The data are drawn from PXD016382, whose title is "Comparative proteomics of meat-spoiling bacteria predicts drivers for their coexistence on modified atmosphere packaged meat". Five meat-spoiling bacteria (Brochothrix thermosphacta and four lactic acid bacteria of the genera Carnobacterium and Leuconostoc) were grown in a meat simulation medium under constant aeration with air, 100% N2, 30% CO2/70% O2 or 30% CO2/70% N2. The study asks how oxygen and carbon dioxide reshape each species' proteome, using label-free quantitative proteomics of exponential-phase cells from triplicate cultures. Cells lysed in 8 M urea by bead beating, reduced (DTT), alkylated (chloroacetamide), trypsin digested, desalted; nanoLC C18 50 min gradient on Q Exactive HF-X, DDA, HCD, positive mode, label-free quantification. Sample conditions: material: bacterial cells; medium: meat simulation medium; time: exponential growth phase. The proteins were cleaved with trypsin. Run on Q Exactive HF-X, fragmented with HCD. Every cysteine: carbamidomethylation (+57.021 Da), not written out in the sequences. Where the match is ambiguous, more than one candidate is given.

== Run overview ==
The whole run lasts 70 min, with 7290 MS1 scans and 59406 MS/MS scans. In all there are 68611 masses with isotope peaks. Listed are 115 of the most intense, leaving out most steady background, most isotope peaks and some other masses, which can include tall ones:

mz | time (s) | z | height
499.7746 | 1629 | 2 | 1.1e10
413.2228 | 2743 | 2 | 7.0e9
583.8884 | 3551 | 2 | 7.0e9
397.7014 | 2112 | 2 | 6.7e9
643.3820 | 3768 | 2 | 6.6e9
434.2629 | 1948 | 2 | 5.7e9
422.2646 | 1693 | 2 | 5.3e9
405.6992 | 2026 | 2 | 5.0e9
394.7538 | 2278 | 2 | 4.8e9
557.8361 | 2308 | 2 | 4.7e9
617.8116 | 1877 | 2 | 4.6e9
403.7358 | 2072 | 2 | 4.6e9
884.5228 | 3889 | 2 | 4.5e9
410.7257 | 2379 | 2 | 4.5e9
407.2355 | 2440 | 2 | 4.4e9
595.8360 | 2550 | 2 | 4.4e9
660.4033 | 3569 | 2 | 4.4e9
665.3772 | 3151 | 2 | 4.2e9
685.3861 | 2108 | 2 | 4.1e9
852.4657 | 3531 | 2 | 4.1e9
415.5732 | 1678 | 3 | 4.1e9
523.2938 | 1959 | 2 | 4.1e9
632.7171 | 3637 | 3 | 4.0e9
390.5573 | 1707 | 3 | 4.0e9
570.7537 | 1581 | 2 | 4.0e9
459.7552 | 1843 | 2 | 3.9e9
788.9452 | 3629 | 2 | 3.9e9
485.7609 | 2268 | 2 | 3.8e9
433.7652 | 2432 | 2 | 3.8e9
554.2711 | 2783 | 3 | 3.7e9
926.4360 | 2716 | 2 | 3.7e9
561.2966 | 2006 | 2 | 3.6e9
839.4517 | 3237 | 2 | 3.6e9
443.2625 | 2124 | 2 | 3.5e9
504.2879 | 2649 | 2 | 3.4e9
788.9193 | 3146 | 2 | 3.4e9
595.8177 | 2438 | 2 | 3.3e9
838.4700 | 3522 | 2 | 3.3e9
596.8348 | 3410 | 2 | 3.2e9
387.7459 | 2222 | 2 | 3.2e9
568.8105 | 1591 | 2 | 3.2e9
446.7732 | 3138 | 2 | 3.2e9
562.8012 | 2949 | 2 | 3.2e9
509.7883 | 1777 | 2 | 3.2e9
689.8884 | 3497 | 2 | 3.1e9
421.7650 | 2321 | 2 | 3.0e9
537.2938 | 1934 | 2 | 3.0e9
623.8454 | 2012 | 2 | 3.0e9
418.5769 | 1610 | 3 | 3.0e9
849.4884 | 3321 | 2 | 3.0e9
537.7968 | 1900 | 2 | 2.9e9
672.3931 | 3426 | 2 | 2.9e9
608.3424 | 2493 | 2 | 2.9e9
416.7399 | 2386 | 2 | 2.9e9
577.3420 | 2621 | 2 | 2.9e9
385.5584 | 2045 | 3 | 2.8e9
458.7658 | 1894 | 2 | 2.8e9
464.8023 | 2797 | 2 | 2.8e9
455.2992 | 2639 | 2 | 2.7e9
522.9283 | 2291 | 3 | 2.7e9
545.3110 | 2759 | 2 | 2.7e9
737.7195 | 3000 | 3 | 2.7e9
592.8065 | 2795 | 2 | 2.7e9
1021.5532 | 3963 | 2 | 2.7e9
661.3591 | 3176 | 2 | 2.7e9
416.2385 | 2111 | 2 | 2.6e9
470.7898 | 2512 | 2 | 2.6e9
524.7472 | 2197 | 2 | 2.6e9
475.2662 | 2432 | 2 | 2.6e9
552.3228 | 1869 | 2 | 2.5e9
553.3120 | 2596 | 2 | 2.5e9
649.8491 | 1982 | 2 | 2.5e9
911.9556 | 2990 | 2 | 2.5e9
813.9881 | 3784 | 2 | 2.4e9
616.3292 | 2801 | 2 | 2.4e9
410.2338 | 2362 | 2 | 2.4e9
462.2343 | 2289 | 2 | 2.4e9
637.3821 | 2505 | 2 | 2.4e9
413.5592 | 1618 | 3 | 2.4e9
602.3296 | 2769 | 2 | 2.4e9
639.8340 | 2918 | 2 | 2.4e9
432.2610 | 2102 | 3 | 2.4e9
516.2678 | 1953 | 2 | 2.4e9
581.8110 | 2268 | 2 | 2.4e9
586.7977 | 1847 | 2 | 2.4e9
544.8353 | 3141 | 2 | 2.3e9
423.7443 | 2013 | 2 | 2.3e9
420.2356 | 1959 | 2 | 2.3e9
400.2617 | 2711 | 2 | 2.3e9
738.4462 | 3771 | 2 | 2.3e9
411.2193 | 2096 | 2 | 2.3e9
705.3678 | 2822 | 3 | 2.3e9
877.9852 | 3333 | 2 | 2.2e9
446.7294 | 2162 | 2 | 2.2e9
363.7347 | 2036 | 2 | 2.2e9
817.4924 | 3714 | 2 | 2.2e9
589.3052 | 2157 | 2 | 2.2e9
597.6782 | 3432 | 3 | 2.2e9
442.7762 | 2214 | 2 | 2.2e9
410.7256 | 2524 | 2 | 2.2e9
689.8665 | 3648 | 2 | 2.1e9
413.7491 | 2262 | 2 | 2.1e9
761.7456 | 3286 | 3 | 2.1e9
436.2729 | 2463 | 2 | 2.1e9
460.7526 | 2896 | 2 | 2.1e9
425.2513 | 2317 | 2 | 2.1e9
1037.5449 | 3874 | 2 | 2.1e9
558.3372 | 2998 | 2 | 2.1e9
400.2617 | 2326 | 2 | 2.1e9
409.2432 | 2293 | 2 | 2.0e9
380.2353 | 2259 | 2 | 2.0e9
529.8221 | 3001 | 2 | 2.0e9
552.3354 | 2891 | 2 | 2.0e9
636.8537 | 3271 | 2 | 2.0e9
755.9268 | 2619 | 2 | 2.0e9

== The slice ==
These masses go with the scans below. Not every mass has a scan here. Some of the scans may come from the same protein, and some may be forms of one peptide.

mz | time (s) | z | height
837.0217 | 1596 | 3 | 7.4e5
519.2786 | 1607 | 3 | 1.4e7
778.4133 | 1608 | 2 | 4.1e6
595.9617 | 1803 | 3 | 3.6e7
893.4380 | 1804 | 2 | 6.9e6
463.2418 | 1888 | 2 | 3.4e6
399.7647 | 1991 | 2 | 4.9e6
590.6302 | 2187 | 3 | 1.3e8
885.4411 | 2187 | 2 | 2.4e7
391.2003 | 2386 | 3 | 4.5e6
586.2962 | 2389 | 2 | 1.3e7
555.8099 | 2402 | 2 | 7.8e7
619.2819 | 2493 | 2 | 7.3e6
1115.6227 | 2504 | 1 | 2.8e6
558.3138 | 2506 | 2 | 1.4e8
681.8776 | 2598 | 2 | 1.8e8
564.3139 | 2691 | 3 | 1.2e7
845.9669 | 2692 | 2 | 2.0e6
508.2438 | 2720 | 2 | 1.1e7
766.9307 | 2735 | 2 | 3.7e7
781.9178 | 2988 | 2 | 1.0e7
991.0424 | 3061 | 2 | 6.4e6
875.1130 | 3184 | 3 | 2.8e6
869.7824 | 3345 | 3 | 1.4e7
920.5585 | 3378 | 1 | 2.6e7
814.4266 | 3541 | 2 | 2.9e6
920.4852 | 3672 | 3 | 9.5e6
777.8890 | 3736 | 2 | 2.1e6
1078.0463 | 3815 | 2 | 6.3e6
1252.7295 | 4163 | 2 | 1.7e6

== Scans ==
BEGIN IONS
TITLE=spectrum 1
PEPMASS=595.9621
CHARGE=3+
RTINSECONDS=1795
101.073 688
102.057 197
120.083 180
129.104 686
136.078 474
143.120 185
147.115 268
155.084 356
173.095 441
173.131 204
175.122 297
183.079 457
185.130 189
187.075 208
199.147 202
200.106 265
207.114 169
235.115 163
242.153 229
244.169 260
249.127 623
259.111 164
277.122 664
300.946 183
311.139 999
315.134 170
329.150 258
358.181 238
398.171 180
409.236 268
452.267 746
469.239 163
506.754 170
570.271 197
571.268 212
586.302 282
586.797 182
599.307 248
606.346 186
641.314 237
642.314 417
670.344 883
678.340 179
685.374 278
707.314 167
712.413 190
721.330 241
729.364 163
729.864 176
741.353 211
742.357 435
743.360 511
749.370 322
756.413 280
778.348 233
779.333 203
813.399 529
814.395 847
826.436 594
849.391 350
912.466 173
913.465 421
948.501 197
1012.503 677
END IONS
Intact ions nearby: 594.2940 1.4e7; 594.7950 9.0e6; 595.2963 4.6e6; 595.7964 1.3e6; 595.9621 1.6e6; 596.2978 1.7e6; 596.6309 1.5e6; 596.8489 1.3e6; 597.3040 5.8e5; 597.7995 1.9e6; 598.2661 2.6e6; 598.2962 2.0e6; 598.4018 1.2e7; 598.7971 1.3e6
Shortlist:
1) EAQSSTGIGEGVAM[+15.9949]PHAK | 90%
Annotation:
101.073 Imm-Q
102.057 a1
129.104 y1-H2O
147.115 y1
173.095 a2
183.079 b2-H2O
311.139 b3-H2O
329.150 b3
398.171 b4-H2O
452.267 y4
469.239 y9-H2O^2
506.754 y10^2
599.307 y5
606.346 y6-CH4SO
670.344 y6
729.364 y15^2
729.864 y15^2 M+1
826.436 y8
948.501 y10-CH4SO
1012.503 y10

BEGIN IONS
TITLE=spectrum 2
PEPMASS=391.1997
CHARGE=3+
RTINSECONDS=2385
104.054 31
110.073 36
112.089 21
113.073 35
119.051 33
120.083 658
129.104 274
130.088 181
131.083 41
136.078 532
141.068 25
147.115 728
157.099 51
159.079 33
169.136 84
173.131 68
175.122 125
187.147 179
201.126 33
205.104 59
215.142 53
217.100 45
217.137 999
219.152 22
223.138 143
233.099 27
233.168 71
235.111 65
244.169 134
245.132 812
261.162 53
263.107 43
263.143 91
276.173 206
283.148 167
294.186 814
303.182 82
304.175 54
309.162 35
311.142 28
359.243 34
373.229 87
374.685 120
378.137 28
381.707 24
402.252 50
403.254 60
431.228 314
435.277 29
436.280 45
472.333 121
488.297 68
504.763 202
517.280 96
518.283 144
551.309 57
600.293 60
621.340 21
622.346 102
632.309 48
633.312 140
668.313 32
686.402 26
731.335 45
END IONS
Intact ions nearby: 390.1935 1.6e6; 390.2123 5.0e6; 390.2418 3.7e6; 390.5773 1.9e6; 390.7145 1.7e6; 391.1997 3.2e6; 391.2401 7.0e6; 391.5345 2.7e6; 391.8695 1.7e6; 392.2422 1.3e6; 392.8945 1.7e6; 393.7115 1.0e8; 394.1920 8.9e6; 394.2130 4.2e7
Shortlist:
1) YFLMGDNRR | 99%
Annotation:
104.054 Imm-M
112.089 Imm-R-NH3
120.083 Imm-F
136.078 Imm-Y
175.122 y1
223.138 y3^2
283.148 a2
309.162 y5^2
311.142 b2
374.685 y6^2
431.228 y7^2
504.763 y8^2
600.293 y5-NH3
731.335 y6-NH3

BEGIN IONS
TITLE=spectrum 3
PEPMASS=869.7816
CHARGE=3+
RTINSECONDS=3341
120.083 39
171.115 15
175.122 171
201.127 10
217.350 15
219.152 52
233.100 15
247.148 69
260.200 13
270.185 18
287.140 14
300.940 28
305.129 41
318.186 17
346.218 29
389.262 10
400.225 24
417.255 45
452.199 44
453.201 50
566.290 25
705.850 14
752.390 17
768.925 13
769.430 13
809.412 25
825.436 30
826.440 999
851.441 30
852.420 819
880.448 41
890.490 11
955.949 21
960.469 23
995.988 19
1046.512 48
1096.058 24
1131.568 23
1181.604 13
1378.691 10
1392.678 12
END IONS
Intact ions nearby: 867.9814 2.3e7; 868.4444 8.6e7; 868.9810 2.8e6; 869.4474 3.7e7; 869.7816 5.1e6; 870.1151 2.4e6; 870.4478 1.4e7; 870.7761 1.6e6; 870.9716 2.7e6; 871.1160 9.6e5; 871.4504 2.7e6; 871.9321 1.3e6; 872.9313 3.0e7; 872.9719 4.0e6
Shortlist:
1) FVVAVTACPNGIAHTYMSEDALLK | 90%
Annotation:
120.083 Imm-F
219.152 a2
247.148 b2
260.200 y2
346.218 b3
389.262 a4
417.255 b4
851.441 b16^2
880.448 y16^2
960.469 b18^2
995.988 y18^2
1046.512 y19^2
1096.058 y20^2
1131.568 y21^2
1378.691 y12

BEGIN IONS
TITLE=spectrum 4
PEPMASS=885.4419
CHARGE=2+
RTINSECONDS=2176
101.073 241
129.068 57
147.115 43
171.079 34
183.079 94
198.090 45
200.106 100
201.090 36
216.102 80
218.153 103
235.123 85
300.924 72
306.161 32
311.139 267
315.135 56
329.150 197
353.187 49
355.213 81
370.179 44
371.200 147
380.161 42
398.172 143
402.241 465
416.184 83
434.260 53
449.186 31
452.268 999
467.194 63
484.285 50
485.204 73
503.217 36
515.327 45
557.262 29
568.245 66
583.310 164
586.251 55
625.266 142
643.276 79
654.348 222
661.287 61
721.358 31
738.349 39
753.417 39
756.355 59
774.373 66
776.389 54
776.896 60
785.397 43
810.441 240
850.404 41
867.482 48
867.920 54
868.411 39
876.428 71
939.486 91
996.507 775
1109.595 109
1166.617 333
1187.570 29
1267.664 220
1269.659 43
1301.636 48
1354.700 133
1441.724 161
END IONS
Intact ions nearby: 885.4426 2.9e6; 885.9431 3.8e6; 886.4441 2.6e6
Relative to scan 1, the neutral mass is about 16.00 Da lighter. The peaks in common include that scan's b3, y1 and y4. Shifted by that mass: that scan's y5 to 583.310, y6 to 654.348, y8 to 810.441, y10 to 996.507.
Shortlist:
1) EAQSSTGIGEGVAMPHAK | 99%
Annotation:
101.073 Imm-Q
147.115 y1
183.079 b2-H2O
198.090 internal QS-H2O
200.106 internal AQ
201.090 b2
216.102 internal QS
218.153 y2
235.123 internal PH
306.161 internal PHA
311.139 b3-H2O
329.150 b3
355.213 y3
398.172 b4-H2O
416.184 b4
434.260 y4-H2O
452.268 y4
485.204 b5-H2O
503.217 b5
583.310 y5
586.251 b6-H2O
643.276 b7-H2O
654.348 y6
661.287 b7
753.417 y7
774.373 b8
776.389 y16-H2O^2
776.896 y16-H2O^2 M+1
785.397 y16^2
810.441 y8
876.428 precursor-H2O^2
939.486 y9
996.507 y10
1109.595 y11
1166.617 y12
1187.570 b13
1267.664 y13
1354.700 y14
1441.724 y15

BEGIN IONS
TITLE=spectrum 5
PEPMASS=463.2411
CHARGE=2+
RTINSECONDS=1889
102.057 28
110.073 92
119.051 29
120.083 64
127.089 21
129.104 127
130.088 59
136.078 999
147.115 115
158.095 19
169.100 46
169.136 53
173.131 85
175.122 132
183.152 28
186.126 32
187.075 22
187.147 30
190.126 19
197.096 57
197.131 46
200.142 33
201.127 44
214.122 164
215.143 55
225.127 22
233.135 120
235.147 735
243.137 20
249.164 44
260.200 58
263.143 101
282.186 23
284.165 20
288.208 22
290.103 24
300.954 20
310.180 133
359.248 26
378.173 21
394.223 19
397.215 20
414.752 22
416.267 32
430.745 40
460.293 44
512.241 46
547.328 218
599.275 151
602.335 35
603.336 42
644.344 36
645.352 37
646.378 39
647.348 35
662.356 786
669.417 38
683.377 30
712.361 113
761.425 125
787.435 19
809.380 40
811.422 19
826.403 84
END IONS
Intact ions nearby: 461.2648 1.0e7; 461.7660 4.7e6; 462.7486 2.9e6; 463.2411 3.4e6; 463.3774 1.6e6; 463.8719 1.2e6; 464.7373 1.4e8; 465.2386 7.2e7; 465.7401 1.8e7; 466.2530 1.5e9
Shortlist:
1) VNISSDYK | 99%
Annotation:
129.104 y1-H2O
130.088 y1-NH3
136.078 Imm-Y
147.115 y1
186.126 a2
197.096 b2-NH3
214.122 b2
290.103 internal SSD
310.180 y2
397.215 b4-NH3
512.241 y4
599.275 y5
712.361 y6
809.380 y7-NH3
826.403 y7
Apparently also in the isolation window: YVDSTLAR, 2+, precursor 462.75. Ions: y1 175.122, b2 263.143, y3 359.248, b3 378.173, y4 460.293, y5 547.328, y6 662.356, y7 761.425

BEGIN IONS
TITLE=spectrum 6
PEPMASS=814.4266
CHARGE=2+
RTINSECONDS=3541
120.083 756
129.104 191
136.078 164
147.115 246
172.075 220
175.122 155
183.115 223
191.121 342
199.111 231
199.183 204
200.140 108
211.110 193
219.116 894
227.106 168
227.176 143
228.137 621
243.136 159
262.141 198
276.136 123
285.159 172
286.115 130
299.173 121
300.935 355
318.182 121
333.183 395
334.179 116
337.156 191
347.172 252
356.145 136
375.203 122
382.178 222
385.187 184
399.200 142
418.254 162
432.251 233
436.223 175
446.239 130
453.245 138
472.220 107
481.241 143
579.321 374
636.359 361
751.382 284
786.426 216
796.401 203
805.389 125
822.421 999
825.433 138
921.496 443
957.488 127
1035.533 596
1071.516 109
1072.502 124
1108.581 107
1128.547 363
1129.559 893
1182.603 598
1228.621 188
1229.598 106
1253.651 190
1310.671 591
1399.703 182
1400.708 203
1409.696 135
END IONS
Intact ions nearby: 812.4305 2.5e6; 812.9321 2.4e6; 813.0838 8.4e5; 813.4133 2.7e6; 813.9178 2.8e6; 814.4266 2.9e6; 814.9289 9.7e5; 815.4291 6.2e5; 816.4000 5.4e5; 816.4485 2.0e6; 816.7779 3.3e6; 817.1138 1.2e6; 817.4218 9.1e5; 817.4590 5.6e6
Shortlist:
1) FAVGAFNVADSNFLR | 99%
Annotation:
120.083 Imm-F
175.122 y1
191.121 a2
219.116 b2
228.137 internal AVG
276.136 internal GAF
285.159 internal NVA
299.173 internal AVGA
318.182 b3
375.203 b4
418.254 y3-NH3
446.239 b5
636.359 y5
751.382 y6
805.389 y7-NH3
822.421 y7
921.496 y8
1035.533 y9
1182.603 y10
1253.651 y11
1310.671 y12
1409.696 y13

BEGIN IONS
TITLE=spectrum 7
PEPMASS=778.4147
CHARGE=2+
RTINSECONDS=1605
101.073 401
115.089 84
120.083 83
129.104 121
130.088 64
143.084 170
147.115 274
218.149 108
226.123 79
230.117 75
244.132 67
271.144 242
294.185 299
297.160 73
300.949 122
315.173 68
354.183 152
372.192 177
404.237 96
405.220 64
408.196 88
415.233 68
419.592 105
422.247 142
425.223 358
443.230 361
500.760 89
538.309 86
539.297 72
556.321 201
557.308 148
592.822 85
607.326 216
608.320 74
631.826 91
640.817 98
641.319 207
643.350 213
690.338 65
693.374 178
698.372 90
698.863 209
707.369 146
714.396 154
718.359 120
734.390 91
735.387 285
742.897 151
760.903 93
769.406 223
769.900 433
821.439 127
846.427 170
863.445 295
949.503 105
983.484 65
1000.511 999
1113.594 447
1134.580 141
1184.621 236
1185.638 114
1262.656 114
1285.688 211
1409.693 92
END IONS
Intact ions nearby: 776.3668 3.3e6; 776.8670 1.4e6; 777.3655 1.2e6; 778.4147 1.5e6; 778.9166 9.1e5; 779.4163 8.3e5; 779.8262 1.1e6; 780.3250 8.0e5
Shortlist:
1) AAQTAIHQQGQQFK | 99%
Annotation:
101.073 Imm-Q
115.089 a2
120.083 Imm-F
129.104 y1-H2O
130.088 y1-NH3
143.084 b2
147.115 y1
230.117 internal QT
271.144 b3
294.185 y2
354.183 b4-H2O
372.192 b4
404.237 y3-H2O
405.220 y3-NH3
415.233 a5
422.247 y3
425.223 b5-H2O
443.230 b5
500.760 y8^2
538.309 b6-H2O
539.297 b6-NH3
556.321 b6
557.308 y9^2
592.822 y10^2
607.326 y5
631.826 b12^2
643.350 y11^2
693.374 b7
698.372 y12-H2O^2
698.863 y12-NH3^2
707.369 y12^2
718.359 y6-NH3
734.390 y13-NH3^2
735.387 y6
742.897 y13^2
769.406 precursor-H2O^2
769.900 precursor-NH3^2
821.439 b8
846.427 y7-NH3
863.445 y7
949.503 b9
983.484 y8-NH3
1000.511 y8
1113.594 y9
1134.580 b11
1184.621 y10
1262.656 b12
1285.688 y11
1409.693 b13

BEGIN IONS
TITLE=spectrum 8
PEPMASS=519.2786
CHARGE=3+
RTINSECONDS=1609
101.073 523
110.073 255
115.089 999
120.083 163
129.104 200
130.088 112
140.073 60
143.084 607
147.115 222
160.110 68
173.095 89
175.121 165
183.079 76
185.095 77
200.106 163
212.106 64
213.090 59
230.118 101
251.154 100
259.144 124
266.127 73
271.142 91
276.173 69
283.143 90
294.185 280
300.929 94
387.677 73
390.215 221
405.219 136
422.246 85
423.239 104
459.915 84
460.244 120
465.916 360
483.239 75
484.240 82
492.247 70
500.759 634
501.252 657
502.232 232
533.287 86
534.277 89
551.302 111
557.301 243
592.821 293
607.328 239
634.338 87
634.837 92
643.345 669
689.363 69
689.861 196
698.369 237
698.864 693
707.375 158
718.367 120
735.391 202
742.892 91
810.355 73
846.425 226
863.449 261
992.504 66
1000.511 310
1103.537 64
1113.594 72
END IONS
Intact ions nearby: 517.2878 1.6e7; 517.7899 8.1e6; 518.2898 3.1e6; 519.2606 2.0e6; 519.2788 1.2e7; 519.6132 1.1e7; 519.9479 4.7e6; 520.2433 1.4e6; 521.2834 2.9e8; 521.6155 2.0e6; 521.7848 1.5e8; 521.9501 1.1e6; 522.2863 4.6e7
The same neutral mass as scan 7, at another charge and at about the same time. The peaks in common include scan 7's y8, y8^2, y9, y9^2, y10^2, y11^2, y12^2 and y13^2.
Shortlist:
1) AAQTAIHQQGQQFK | 99%
Annotation:
101.073 Imm-Q
110.073 Imm-H
115.089 a2
120.083 Imm-F
129.104 y1-H2O
130.088 y1-NH3
143.084 b2
147.115 y1
173.095 internal TA
200.106 internal AQ
212.106 internal QT-H2O
230.118 internal QT
251.154 internal IH
266.127 internal HQ
271.142 b3
276.173 y2-H2O
294.185 y2
405.219 y3-NH3
422.246 y3
423.239 internal TAIH
492.247 y8-NH3^2
500.759 y8^2
557.301 y9^2
592.821 y10^2
607.328 y5
634.338 y11-H2O^2
634.837 y11-NH3^2
643.345 y11^2
698.369 y12-H2O^2
698.864 y12-NH3^2
707.375 y12^2
718.367 y6-NH3
735.391 y6
742.892 y13^2
846.425 y7-NH3
863.449 y7
1000.511 y8
1113.594 y9

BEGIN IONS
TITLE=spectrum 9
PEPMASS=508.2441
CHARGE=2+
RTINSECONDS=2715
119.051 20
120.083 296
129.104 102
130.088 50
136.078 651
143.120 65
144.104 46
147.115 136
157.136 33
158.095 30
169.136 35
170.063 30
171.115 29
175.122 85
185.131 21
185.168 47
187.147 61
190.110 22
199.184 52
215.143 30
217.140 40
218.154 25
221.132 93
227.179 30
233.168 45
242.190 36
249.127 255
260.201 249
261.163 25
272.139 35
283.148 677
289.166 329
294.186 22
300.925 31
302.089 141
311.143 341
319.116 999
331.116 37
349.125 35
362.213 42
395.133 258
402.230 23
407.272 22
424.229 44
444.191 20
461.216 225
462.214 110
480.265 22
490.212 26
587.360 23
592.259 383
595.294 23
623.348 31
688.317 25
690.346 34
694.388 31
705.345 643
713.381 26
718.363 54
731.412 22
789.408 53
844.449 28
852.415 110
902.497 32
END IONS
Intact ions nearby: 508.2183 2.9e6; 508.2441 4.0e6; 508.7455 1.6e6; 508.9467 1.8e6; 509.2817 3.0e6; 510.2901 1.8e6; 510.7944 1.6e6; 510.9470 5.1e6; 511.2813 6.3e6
Shortlist:
1) YFLMGDNR | 99%
Annotation:
120.083 Imm-F
136.078 Imm-Y
158.095 y1-NH3
175.122 y1
233.168 internal FL-CO
261.163 internal FL
272.139 y2-NH3
283.148 a2
289.166 y2
311.143 b2
424.229 b3
444.191 y4-NH3
461.216 y4
592.259 y5
688.317 y6-NH3
705.345 y6
852.415 y7

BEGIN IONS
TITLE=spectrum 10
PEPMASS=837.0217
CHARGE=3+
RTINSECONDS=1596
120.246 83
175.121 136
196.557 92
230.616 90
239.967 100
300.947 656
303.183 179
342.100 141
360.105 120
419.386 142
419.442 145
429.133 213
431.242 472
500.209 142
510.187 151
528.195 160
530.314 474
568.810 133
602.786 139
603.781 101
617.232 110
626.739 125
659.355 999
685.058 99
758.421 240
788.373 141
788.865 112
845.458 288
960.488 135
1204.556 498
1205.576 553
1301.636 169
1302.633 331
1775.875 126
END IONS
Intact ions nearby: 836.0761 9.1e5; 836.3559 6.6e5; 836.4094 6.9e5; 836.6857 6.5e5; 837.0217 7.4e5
Shortlist: unidentified

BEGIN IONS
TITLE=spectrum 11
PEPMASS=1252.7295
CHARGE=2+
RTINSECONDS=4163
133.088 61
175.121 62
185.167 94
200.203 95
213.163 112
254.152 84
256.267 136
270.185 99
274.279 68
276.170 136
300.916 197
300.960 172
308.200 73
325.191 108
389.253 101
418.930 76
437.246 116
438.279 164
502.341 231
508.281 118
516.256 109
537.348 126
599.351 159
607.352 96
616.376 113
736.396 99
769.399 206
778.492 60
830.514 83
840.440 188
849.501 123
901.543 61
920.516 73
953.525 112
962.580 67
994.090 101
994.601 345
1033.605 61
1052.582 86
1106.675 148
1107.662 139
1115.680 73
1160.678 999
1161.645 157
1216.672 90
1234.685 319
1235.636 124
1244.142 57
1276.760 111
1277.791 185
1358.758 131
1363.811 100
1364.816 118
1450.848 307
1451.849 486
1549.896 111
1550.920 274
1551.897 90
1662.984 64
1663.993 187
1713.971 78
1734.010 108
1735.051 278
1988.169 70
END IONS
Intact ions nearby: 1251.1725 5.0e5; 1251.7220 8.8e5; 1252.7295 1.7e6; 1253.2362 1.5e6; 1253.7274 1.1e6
Shortlist:
1) AIPPLEAVELLNETLATINLELK | 90%
Annotation:
599.351 y5-NH3
616.376 y5
830.514 y7
901.543 y8
920.516 b9
1033.605 b10
1115.680 y10
1160.678 y21^2
1358.758 y12
1713.971 y15

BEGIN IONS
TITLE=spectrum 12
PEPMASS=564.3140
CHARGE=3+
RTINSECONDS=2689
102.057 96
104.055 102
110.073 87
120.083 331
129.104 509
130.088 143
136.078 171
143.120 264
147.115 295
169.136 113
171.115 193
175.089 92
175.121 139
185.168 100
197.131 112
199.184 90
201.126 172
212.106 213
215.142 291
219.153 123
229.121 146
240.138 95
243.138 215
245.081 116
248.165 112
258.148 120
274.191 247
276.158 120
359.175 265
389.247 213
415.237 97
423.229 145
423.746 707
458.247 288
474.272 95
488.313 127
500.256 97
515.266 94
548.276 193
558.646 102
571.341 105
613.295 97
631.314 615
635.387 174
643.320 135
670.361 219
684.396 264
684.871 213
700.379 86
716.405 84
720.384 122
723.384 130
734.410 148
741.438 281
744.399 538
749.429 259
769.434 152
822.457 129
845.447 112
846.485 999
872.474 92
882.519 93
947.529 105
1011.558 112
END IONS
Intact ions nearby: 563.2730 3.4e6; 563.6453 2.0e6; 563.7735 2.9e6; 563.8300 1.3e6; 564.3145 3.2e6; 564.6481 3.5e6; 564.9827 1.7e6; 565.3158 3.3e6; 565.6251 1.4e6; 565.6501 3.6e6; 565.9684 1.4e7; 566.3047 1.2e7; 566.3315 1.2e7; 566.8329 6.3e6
Shortlist:
1) KQESSALTPNFVIEK | 99%
Annotation:
102.057 Imm-E
120.083 Imm-F
129.104 y1-H2O
130.088 y1-NH3
147.115 y1
197.131 internal LT-H2O
212.106 internal PN
215.142 internal LT
240.138 b2-NH3
243.138 internal IE
258.148 y2-H2O
276.158 y2
359.175 internal PNF
389.247 y3
415.237 y7-NH3^2
423.229 b8^2
423.746 y7^2
458.247 internal PNFV
474.272 y8^2
488.313 y4
613.295 b6-H2O
631.314 b6
635.387 y5
700.379 internal PNFVIE
716.405 a7
744.399 b7
749.429 y6
845.447 b8
846.485 y7
947.529 y8

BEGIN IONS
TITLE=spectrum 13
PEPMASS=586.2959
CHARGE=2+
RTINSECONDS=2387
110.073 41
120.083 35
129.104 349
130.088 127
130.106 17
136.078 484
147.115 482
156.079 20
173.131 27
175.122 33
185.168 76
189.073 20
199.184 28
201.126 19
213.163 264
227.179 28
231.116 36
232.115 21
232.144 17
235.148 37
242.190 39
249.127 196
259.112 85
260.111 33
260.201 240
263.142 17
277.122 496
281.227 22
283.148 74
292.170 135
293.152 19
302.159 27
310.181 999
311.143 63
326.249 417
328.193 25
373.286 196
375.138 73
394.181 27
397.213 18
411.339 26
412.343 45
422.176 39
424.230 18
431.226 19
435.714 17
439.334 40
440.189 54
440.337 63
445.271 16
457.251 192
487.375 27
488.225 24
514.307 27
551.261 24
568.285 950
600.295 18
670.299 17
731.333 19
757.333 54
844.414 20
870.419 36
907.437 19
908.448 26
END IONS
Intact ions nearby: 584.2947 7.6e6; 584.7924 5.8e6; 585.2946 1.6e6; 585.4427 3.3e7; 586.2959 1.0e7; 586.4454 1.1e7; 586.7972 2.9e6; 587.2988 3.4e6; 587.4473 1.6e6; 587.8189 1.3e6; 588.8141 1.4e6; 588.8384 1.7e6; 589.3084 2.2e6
The same neutral mass as scan 2, in a different charge state and at about the same time. Recurring here: that scan's b2, y1 and y7^2.
Shortlist:
1) YFLMGDNRR | 85%
Annotation:
120.083 Imm-F
136.078 Imm-Y
175.122 y1
283.148 a2
311.143 b2
424.230 b3
431.226 y7^2
445.271 y3
600.295 y5-NH3
731.333 y6-NH3
844.414 y7-NH3

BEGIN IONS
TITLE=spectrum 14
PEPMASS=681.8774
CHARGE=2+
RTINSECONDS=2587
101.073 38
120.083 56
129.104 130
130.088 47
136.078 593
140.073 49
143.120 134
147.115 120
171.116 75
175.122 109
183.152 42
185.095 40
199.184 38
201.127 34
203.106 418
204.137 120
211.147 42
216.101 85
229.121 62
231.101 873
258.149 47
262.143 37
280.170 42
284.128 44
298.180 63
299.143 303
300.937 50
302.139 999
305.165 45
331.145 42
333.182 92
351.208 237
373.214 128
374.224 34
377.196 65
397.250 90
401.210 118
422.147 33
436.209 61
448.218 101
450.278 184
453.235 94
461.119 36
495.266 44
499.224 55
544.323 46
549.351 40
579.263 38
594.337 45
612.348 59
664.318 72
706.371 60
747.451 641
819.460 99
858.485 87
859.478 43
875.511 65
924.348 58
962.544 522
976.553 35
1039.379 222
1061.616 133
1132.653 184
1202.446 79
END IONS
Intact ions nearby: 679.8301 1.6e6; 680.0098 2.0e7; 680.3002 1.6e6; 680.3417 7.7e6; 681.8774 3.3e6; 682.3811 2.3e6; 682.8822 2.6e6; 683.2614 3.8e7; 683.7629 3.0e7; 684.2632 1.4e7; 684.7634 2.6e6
Shortlist:
1) TEAVSQPTVVFGK | 99%
Annotation:
101.073 Imm-Q
120.083 Imm-F
129.104 y1-H2O
130.088 y1-NH3
143.120 internal AV-CO
147.115 y1
171.116 internal AV
201.127 internal TV
203.106 a2
204.137 y2
216.101 internal SQ
231.101 b2
258.149 internal AVS
280.170 internal PTV-H2O
284.128 b3-H2O
298.180 internal PTV
302.139 b3
351.208 y3
373.214 a4
397.250 internal PTVV
401.210 b4
450.278 y4
544.323 internal PTVVF
549.351 y5
747.451 y7
858.485 y8-NH3
875.511 y8
962.544 y9
1061.616 y10
1132.653 y11

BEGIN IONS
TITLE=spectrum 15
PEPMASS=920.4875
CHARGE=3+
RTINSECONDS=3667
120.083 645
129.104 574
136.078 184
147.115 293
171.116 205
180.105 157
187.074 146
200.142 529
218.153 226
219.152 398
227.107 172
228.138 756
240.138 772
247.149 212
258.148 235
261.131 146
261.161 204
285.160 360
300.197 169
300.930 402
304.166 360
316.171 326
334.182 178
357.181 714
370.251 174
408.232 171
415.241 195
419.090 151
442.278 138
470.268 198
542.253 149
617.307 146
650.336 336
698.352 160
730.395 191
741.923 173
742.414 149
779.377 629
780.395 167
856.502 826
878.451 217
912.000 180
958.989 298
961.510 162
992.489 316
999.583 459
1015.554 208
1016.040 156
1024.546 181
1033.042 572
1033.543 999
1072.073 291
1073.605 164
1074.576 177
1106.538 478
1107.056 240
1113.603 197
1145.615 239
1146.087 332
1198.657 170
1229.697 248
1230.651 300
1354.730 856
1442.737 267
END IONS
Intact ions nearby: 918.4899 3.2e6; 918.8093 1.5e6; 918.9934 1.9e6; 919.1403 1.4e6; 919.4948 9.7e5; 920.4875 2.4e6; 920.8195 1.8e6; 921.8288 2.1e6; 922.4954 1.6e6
Shortlist:
1) ADLGLM[+15.9949]LLRPELSDLNNVENQFNK | 99%
Annotation:
120.083 Imm-F
129.104 y1-H2O
147.115 y1
187.074 b2
261.161 y2
357.181 b4
408.232 y3
470.268 b5
542.253 internal PELSD
617.307 b6
650.336 y5
730.395 b7
779.377 y6
878.451 y7
958.989 y16^2
992.489 y8
999.583 b9
1072.073 y18^2
1106.538 y9
1198.657 y21-CH4SO^2
1230.651 y21^2

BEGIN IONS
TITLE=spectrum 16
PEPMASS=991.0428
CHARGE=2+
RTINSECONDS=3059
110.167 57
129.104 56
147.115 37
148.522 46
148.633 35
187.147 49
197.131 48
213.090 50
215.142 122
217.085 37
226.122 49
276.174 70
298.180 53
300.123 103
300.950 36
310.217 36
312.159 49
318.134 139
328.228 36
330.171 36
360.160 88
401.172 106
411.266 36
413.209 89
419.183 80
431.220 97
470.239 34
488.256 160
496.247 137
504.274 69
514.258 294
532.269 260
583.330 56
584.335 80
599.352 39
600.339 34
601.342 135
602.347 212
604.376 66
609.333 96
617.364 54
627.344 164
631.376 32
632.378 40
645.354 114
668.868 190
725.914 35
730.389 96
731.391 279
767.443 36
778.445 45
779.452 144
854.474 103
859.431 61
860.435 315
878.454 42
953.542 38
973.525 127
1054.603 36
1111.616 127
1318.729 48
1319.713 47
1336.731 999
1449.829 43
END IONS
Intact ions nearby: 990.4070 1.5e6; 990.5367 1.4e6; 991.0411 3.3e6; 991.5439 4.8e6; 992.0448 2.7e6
Shortlist:
1) ITTDTLPQGTVSYSGSLLK | 99%
Annotation:
129.104 y1-H2O
147.115 y1
187.147 a2
197.131 b2-H2O
215.142 b2
217.085 internal TD
226.122 internal PQ
298.180 b3-H2O
300.123 internal TTD-H2O
312.159 internal DTL-H2O
318.134 internal TTD
330.171 internal DTL
413.209 b4-H2O
419.183 internal TTDT
431.220 b4
504.274 a5
514.258 b5-H2O
532.269 b5
604.376 y6
617.364 a6
627.344 b6-H2O
645.354 b6
668.868 y13^2
767.443 y7
854.474 y8
953.542 y9
1054.603 y10
1111.616 y11
1318.729 y13-H2O
1319.713 y13-NH3
1336.731 y13
1449.829 y14

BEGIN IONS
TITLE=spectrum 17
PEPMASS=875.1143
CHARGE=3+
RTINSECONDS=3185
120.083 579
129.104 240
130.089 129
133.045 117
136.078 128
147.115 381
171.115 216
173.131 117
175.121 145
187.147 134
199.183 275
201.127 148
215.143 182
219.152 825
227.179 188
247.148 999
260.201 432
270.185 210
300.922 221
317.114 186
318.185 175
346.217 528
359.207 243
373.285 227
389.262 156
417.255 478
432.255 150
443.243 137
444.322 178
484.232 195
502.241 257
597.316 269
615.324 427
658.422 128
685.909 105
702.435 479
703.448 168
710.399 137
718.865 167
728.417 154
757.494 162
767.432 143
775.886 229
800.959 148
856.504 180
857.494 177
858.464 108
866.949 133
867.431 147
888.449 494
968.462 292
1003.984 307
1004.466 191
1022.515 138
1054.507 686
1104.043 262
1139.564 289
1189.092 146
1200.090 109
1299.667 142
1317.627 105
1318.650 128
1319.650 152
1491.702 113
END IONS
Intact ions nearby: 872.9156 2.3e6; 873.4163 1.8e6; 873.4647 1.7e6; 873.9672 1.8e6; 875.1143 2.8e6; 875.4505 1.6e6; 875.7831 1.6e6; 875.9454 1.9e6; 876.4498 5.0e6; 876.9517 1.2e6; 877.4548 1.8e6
Relative to scan 3, the neutral mass is about 16.00 Da heavier. Shared peaks include that scan's b2, b3, b4 and y2. Moved by the same mass, divided by the ion's charge: that scan's y16^2 to 888.449, y18^2 to 1003.984, y19^2 to 1054.507, y20^2 to 1104.043, y21^2 to 1139.564.
Shortlist:
1) FVVAVTACPNGIAHTYM[+15.9949]SEDALLK | 90%
Annotation:
120.083 Imm-F
129.104 y1-H2O
130.089 y1-NH3
133.045 Imm-C(cam)
136.078 Imm-Y
147.115 y1
171.115 internal VA
173.131 internal VT-CO
187.147 y3^2
199.183 internal LL-CO
201.127 internal VT
219.152 a2
227.179 internal LL
247.148 b2
260.201 y2
270.185 internal VVA
346.217 b3
373.285 y3
389.262 a4
417.255 b4
444.322 y4
858.464 y8-CH4SO
888.449 y16^2
1003.984 y18^2
1022.515 y19-CH4SO^2
1054.507 y19^2
1104.043 y20^2
1139.564 y21^2
1189.092 y22^2

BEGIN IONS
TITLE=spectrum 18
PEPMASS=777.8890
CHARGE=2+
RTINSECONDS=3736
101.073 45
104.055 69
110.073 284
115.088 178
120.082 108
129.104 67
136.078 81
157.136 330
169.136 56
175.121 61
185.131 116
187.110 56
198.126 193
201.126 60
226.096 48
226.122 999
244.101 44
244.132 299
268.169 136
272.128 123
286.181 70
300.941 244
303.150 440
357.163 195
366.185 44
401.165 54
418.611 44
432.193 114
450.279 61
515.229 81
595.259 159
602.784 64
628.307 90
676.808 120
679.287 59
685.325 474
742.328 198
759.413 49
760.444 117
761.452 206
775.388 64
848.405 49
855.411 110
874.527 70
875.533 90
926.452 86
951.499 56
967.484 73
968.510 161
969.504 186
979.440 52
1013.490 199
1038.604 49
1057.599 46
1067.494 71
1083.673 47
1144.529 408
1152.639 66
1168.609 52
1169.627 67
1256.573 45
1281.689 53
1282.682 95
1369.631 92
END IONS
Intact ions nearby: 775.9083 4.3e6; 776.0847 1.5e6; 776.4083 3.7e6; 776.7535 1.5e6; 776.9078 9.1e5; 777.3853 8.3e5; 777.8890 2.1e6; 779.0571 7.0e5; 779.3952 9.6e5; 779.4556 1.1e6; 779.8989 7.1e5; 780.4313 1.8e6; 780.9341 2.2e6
Shortlist:
1) ALPQMSALFYEHF at M+1 | 99%
Annotation:
101.073 Imm-Q
104.055 Imm-M
110.073 Imm-H
120.082 Imm-F
136.078 Imm-Y
157.136 a2
185.131 b2
198.126 internal PQ-CO
226.122 internal PQ
303.150 y2
357.163 internal PQM
432.193 y3
595.259 y4
676.808 y11-NH3^2
685.325 y11^2
742.328 y5
855.411 y6
926.452 y7
1013.490 y8
1144.529 y9
1369.631 y11

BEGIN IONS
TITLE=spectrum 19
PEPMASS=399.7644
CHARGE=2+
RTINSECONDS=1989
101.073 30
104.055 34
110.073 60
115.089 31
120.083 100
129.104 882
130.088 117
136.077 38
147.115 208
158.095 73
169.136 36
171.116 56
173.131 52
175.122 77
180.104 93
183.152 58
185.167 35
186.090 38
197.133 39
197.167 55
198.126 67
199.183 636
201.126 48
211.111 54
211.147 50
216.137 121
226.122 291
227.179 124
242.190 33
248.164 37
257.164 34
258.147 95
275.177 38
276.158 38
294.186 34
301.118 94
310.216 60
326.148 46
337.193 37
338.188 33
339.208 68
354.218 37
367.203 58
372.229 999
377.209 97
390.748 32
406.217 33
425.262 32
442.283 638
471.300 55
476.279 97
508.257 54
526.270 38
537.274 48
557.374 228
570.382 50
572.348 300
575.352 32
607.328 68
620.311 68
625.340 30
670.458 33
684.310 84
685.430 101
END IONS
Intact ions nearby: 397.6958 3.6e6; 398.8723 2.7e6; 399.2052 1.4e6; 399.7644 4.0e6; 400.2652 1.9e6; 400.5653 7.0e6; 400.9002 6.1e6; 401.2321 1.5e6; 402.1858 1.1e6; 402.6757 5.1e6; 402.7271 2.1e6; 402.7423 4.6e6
Shortlist:
1) IITVPQK | 99%
Annotation:
101.073 Imm-Q
129.104 y1-H2O
130.088 y1-NH3
147.115 y1
199.183 a2
227.179 b2
257.164 y2-H2O
258.147 y2-NH3
275.177 y2
310.216 b3-H2O
354.218 y3-H2O
372.229 y3
471.300 y4
572.348 y5
685.430 y6
Apparently also in the isolation window: TSHISVVVTEK, 3+, precursor 400.57. Ions: y2 276.158, b3 326.148, y3 377.209, y4 476.279, b5 526.270, y5 575.352, b6 625.340

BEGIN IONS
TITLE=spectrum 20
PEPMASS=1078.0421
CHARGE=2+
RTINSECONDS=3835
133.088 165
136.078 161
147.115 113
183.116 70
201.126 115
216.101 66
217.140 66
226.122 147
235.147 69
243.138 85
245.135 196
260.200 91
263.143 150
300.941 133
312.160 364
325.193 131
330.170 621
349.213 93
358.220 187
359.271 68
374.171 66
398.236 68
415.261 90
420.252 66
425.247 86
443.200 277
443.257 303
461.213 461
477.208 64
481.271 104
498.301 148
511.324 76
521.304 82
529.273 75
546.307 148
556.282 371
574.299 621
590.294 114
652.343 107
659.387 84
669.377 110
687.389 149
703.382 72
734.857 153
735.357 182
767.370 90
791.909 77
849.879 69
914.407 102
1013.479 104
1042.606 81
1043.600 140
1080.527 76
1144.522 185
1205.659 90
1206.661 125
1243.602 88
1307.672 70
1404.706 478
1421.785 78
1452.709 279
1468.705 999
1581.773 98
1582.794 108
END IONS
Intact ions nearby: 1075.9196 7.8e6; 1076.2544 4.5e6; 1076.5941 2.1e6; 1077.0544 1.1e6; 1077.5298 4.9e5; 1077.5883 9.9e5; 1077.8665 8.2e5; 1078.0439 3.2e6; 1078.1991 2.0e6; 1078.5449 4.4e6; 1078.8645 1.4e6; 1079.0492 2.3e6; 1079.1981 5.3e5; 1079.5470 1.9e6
Shortlist:
1) ISELMLPQVMVM[+15.9949]DMTATTK | 99%
Annotation:
147.115 y1
183.116 b2-H2O
201.126 b2
217.140 internal LM-CO
226.122 internal PQ
243.138 internal EL
245.135 internal LM
312.160 b3-H2O
325.193 internal PQV
330.170 b3
349.213 y3
358.220 internal LML
415.261 a4
420.252 y4
425.247 b4-H2O
443.257 b4
461.213 internal SELM
521.304 y5
546.307 a5
556.282 b5-H2O
574.299 b5
652.343 y6
659.387 a6
669.377 b6-H2O
687.389 b6
734.857 y13^2
735.357 y13^2 M+1
767.370 y7
914.407 y8
1013.479 y9
1080.527 y10-CH4SO
1144.522 y10
1404.706 y13-CH4SO
1468.705 y13

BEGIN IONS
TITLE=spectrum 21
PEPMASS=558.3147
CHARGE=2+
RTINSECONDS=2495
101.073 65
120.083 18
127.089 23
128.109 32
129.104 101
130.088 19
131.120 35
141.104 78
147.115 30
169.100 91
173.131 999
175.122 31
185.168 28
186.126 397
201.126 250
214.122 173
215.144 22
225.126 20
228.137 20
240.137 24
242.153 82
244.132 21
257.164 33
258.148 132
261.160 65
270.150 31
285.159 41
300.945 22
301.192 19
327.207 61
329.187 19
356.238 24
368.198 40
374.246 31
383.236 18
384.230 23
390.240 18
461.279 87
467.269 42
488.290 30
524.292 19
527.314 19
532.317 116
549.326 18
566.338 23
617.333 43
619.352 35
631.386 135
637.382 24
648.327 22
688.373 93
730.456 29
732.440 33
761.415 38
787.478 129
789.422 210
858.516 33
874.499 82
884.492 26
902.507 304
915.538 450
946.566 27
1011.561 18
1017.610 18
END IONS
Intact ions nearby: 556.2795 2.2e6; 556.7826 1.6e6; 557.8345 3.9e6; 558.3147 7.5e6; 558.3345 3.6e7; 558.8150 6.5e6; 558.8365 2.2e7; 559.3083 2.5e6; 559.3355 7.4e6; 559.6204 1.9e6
Shortlist:
1) NVLTAEEIAR | 99%
Annotation:
175.122 y1
186.126 a2
214.122 b2
327.207 b3
488.290 y4
617.333 y5
688.373 y6
789.422 y7
884.492 y8-H2O
902.507 y8

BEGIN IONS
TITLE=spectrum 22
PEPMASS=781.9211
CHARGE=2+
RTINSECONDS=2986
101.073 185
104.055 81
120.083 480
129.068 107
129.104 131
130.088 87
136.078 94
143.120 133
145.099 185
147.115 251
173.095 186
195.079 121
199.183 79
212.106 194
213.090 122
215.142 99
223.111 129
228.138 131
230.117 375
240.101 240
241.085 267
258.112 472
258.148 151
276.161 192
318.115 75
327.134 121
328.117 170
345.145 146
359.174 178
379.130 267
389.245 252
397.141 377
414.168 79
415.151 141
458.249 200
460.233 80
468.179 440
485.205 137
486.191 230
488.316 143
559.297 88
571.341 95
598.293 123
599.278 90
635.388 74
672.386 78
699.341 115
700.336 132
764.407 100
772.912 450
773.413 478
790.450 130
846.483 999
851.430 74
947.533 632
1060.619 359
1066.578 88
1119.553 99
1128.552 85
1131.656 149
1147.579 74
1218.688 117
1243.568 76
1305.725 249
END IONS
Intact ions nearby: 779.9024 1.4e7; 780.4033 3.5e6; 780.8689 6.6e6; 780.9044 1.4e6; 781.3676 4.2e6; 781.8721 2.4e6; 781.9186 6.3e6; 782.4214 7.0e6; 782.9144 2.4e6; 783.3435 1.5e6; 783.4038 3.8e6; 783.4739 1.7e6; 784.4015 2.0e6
Compared with scan 12, this peptide measures about 128.09 Da lighter. Recurring here: scan 12's y1, y2, y3, y4, y5, y7 and y8.
Shortlist:
1) QESSALTPNFVIEK | 99%
Annotation:
101.073 a1
120.083 Imm-F
129.104 y1-H2O
130.088 y1-NH3
147.115 y1
212.106 internal PN
215.142 internal LT
230.117 a2
240.101 b2-H2O
241.085 b2-NH3
258.112 b2
258.148 y2-H2O
276.161 y2
327.134 b3-H2O
328.117 b3-NH3
345.145 b3
359.174 internal PNF
389.245 y3
414.168 b4-H2O
415.151 b4-NH3
458.249 internal PNFV
485.205 b5-H2O
486.191 b5-NH3
488.316 y4
598.293 b6-H2O
599.278 b6-NH3
635.388 y5
699.341 b7-H2O
772.912 precursor-H2O^2
773.413 precursor-H2O^2 M+1
846.483 y7
947.533 y8
1060.619 y9
1131.656 y10
1218.688 y11
1305.725 y12

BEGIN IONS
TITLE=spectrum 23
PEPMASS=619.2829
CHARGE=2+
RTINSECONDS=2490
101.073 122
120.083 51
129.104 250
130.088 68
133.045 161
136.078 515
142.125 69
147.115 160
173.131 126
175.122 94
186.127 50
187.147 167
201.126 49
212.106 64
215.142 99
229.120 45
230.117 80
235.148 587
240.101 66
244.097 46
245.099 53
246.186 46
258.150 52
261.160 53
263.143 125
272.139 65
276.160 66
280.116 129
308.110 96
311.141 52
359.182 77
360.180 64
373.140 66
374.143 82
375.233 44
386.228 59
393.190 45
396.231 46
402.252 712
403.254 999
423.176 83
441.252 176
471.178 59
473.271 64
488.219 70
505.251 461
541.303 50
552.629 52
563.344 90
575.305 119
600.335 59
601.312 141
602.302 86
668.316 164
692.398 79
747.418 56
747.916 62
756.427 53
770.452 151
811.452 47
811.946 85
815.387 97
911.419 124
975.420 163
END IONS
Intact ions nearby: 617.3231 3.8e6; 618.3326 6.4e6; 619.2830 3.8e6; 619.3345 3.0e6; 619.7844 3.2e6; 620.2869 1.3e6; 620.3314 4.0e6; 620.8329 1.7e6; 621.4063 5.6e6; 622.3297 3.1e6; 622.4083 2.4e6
Shortlist:
1) YVCFYPM[+15.9949]NK | 99%
Annotation:
120.083 Imm-F
129.104 y1-H2O
130.088 y1-NH3
133.045 Imm-C(cam)
136.078 Imm-Y
147.115 y1
235.148 a2
261.160 y2
263.143 b2
423.176 b3
441.252 y4-CH4SO
471.178 internal CFY
488.219 y4-NH3
505.251 y4
668.316 y5
815.387 y6
911.419 y7-CH4SO
975.420 y7

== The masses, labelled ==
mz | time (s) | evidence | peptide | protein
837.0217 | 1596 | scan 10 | not assigned | -
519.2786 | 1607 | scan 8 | AAQTAIHQQGQQFK | sbcD
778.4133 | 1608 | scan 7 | AAQTAIHQQGQQFK | sbcD
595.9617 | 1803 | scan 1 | EAQSSTGIGEGVAM[+15.9949]PHAK | PTS fructose transporter subunit IIC (A0A291BZ62)
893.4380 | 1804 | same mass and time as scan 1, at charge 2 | EAQSSTGIGEGVAM[+15.9949]PHAK | PTS fructose transporter subunit IIC (A0A291BZ62)
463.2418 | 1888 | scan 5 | VNISSDYK | Ketose-bisphosphate aldolase (A0A1D2KES5)
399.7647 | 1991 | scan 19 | IITVPQK | sbcD
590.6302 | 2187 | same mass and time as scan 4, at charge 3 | EAQSSTGIGEGVAMPHAK | PTS fructose transporter subunit IIC (A0A291BZ62)
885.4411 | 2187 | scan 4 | EAQSSTGIGEGVAMPHAK | PTS fructose transporter subunit IIC (A0A291BZ62)
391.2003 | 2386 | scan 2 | YFLMGDNRR | lepB
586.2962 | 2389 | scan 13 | YFLMGDNRR | lepB
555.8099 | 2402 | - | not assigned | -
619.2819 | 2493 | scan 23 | YVCFYPM[+15.9949]NK | hemQ
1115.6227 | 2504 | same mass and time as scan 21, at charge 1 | NVLTAEEIAR | PTS fructose transporter subunit IIC (A0A291BZ62)
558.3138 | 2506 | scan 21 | NVLTAEEIAR | PTS fructose transporter subunit IIC (A0A291BZ62)
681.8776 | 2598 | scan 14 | TEAVSQPTVVFGK | PTS fructose transporter subunit IIC (A0A291BZ62)
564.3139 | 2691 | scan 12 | KQESSALTPNFVIEK | lepB
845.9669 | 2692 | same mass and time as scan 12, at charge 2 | KQESSALTPNFVIEK | lepB
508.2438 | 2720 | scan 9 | YFLMGDNR | lepB
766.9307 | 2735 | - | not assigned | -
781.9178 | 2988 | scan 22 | QESSALTPNFVIEK | lepB
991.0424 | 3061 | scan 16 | ITTDTLPQGTVSYSGSLLK | sbcD
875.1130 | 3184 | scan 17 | FVVAVTACPNGIAHTYM[+15.9949]SEDALLK | PTS fructose transporter subunit IIC (A0A291BZ62)
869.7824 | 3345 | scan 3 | FVVAVTACPNGIAHTYMSEDALLK | PTS fructose transporter subunit IIC (A0A291BZ62)
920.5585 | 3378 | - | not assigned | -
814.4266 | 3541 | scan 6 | FAVGAFNVADSNFLR | Ketose-bisphosphate aldolase (A0A1D2KES5)
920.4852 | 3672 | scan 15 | ADLGLM[+15.9949]LLRPELSDLNNVENQFNK | hemQ
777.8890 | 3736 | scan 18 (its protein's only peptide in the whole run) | ALPQMSALFYEHF at M+1 | GNAT family N-acetyltransferase (A0A1D2KTP5) (rests on one peptide)
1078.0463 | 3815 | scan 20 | ISELMLPQVMVM[+15.9949]DMTATTK | PTS fructose transporter subunit IIC (A0A291BZ62)
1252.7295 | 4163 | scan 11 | AIPPLEAVELLNETLATINLELK | sbcD

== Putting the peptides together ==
- Scans 1, 3, 4, 14, 17, 20 and 21: 5 peptides of PTS fructose transporter subunit IIC (CNY62_08395, A0A291BZ62). These scans cover residues 3-21, 52-82, 169-192 and 213-222 of its 628 residues.
- Scans 2, 9, 12, 13 and 22: 4 peptides of Signal peptidase I (lepB, A0A1D2KW30). These scans cover residues 112-126 and 132-140 of its 168 residues.
- Scans 5 and 6: 2 peptides of Ketose-bisphosphate aldolase (BTBSAS_50064, A0A1D2KES5). These scans cover residues 17-31 and 229-236 of its 299 residues.
- Scans 7, 8, 11, 16 and 19: 4 peptides of Nuclease SbcCD subunit D (sbcD, A0A2X0QUS5). These scans cover residues 53-75, 220-238, 252-258 and 328-341 of its 383 residues.
- Scans 15 and 23: 2 peptides of Coproheme decarboxylase (hemQ, A0A1D2LJE6). These scans cover residues 68-91 and 139-147 of its 247 residues.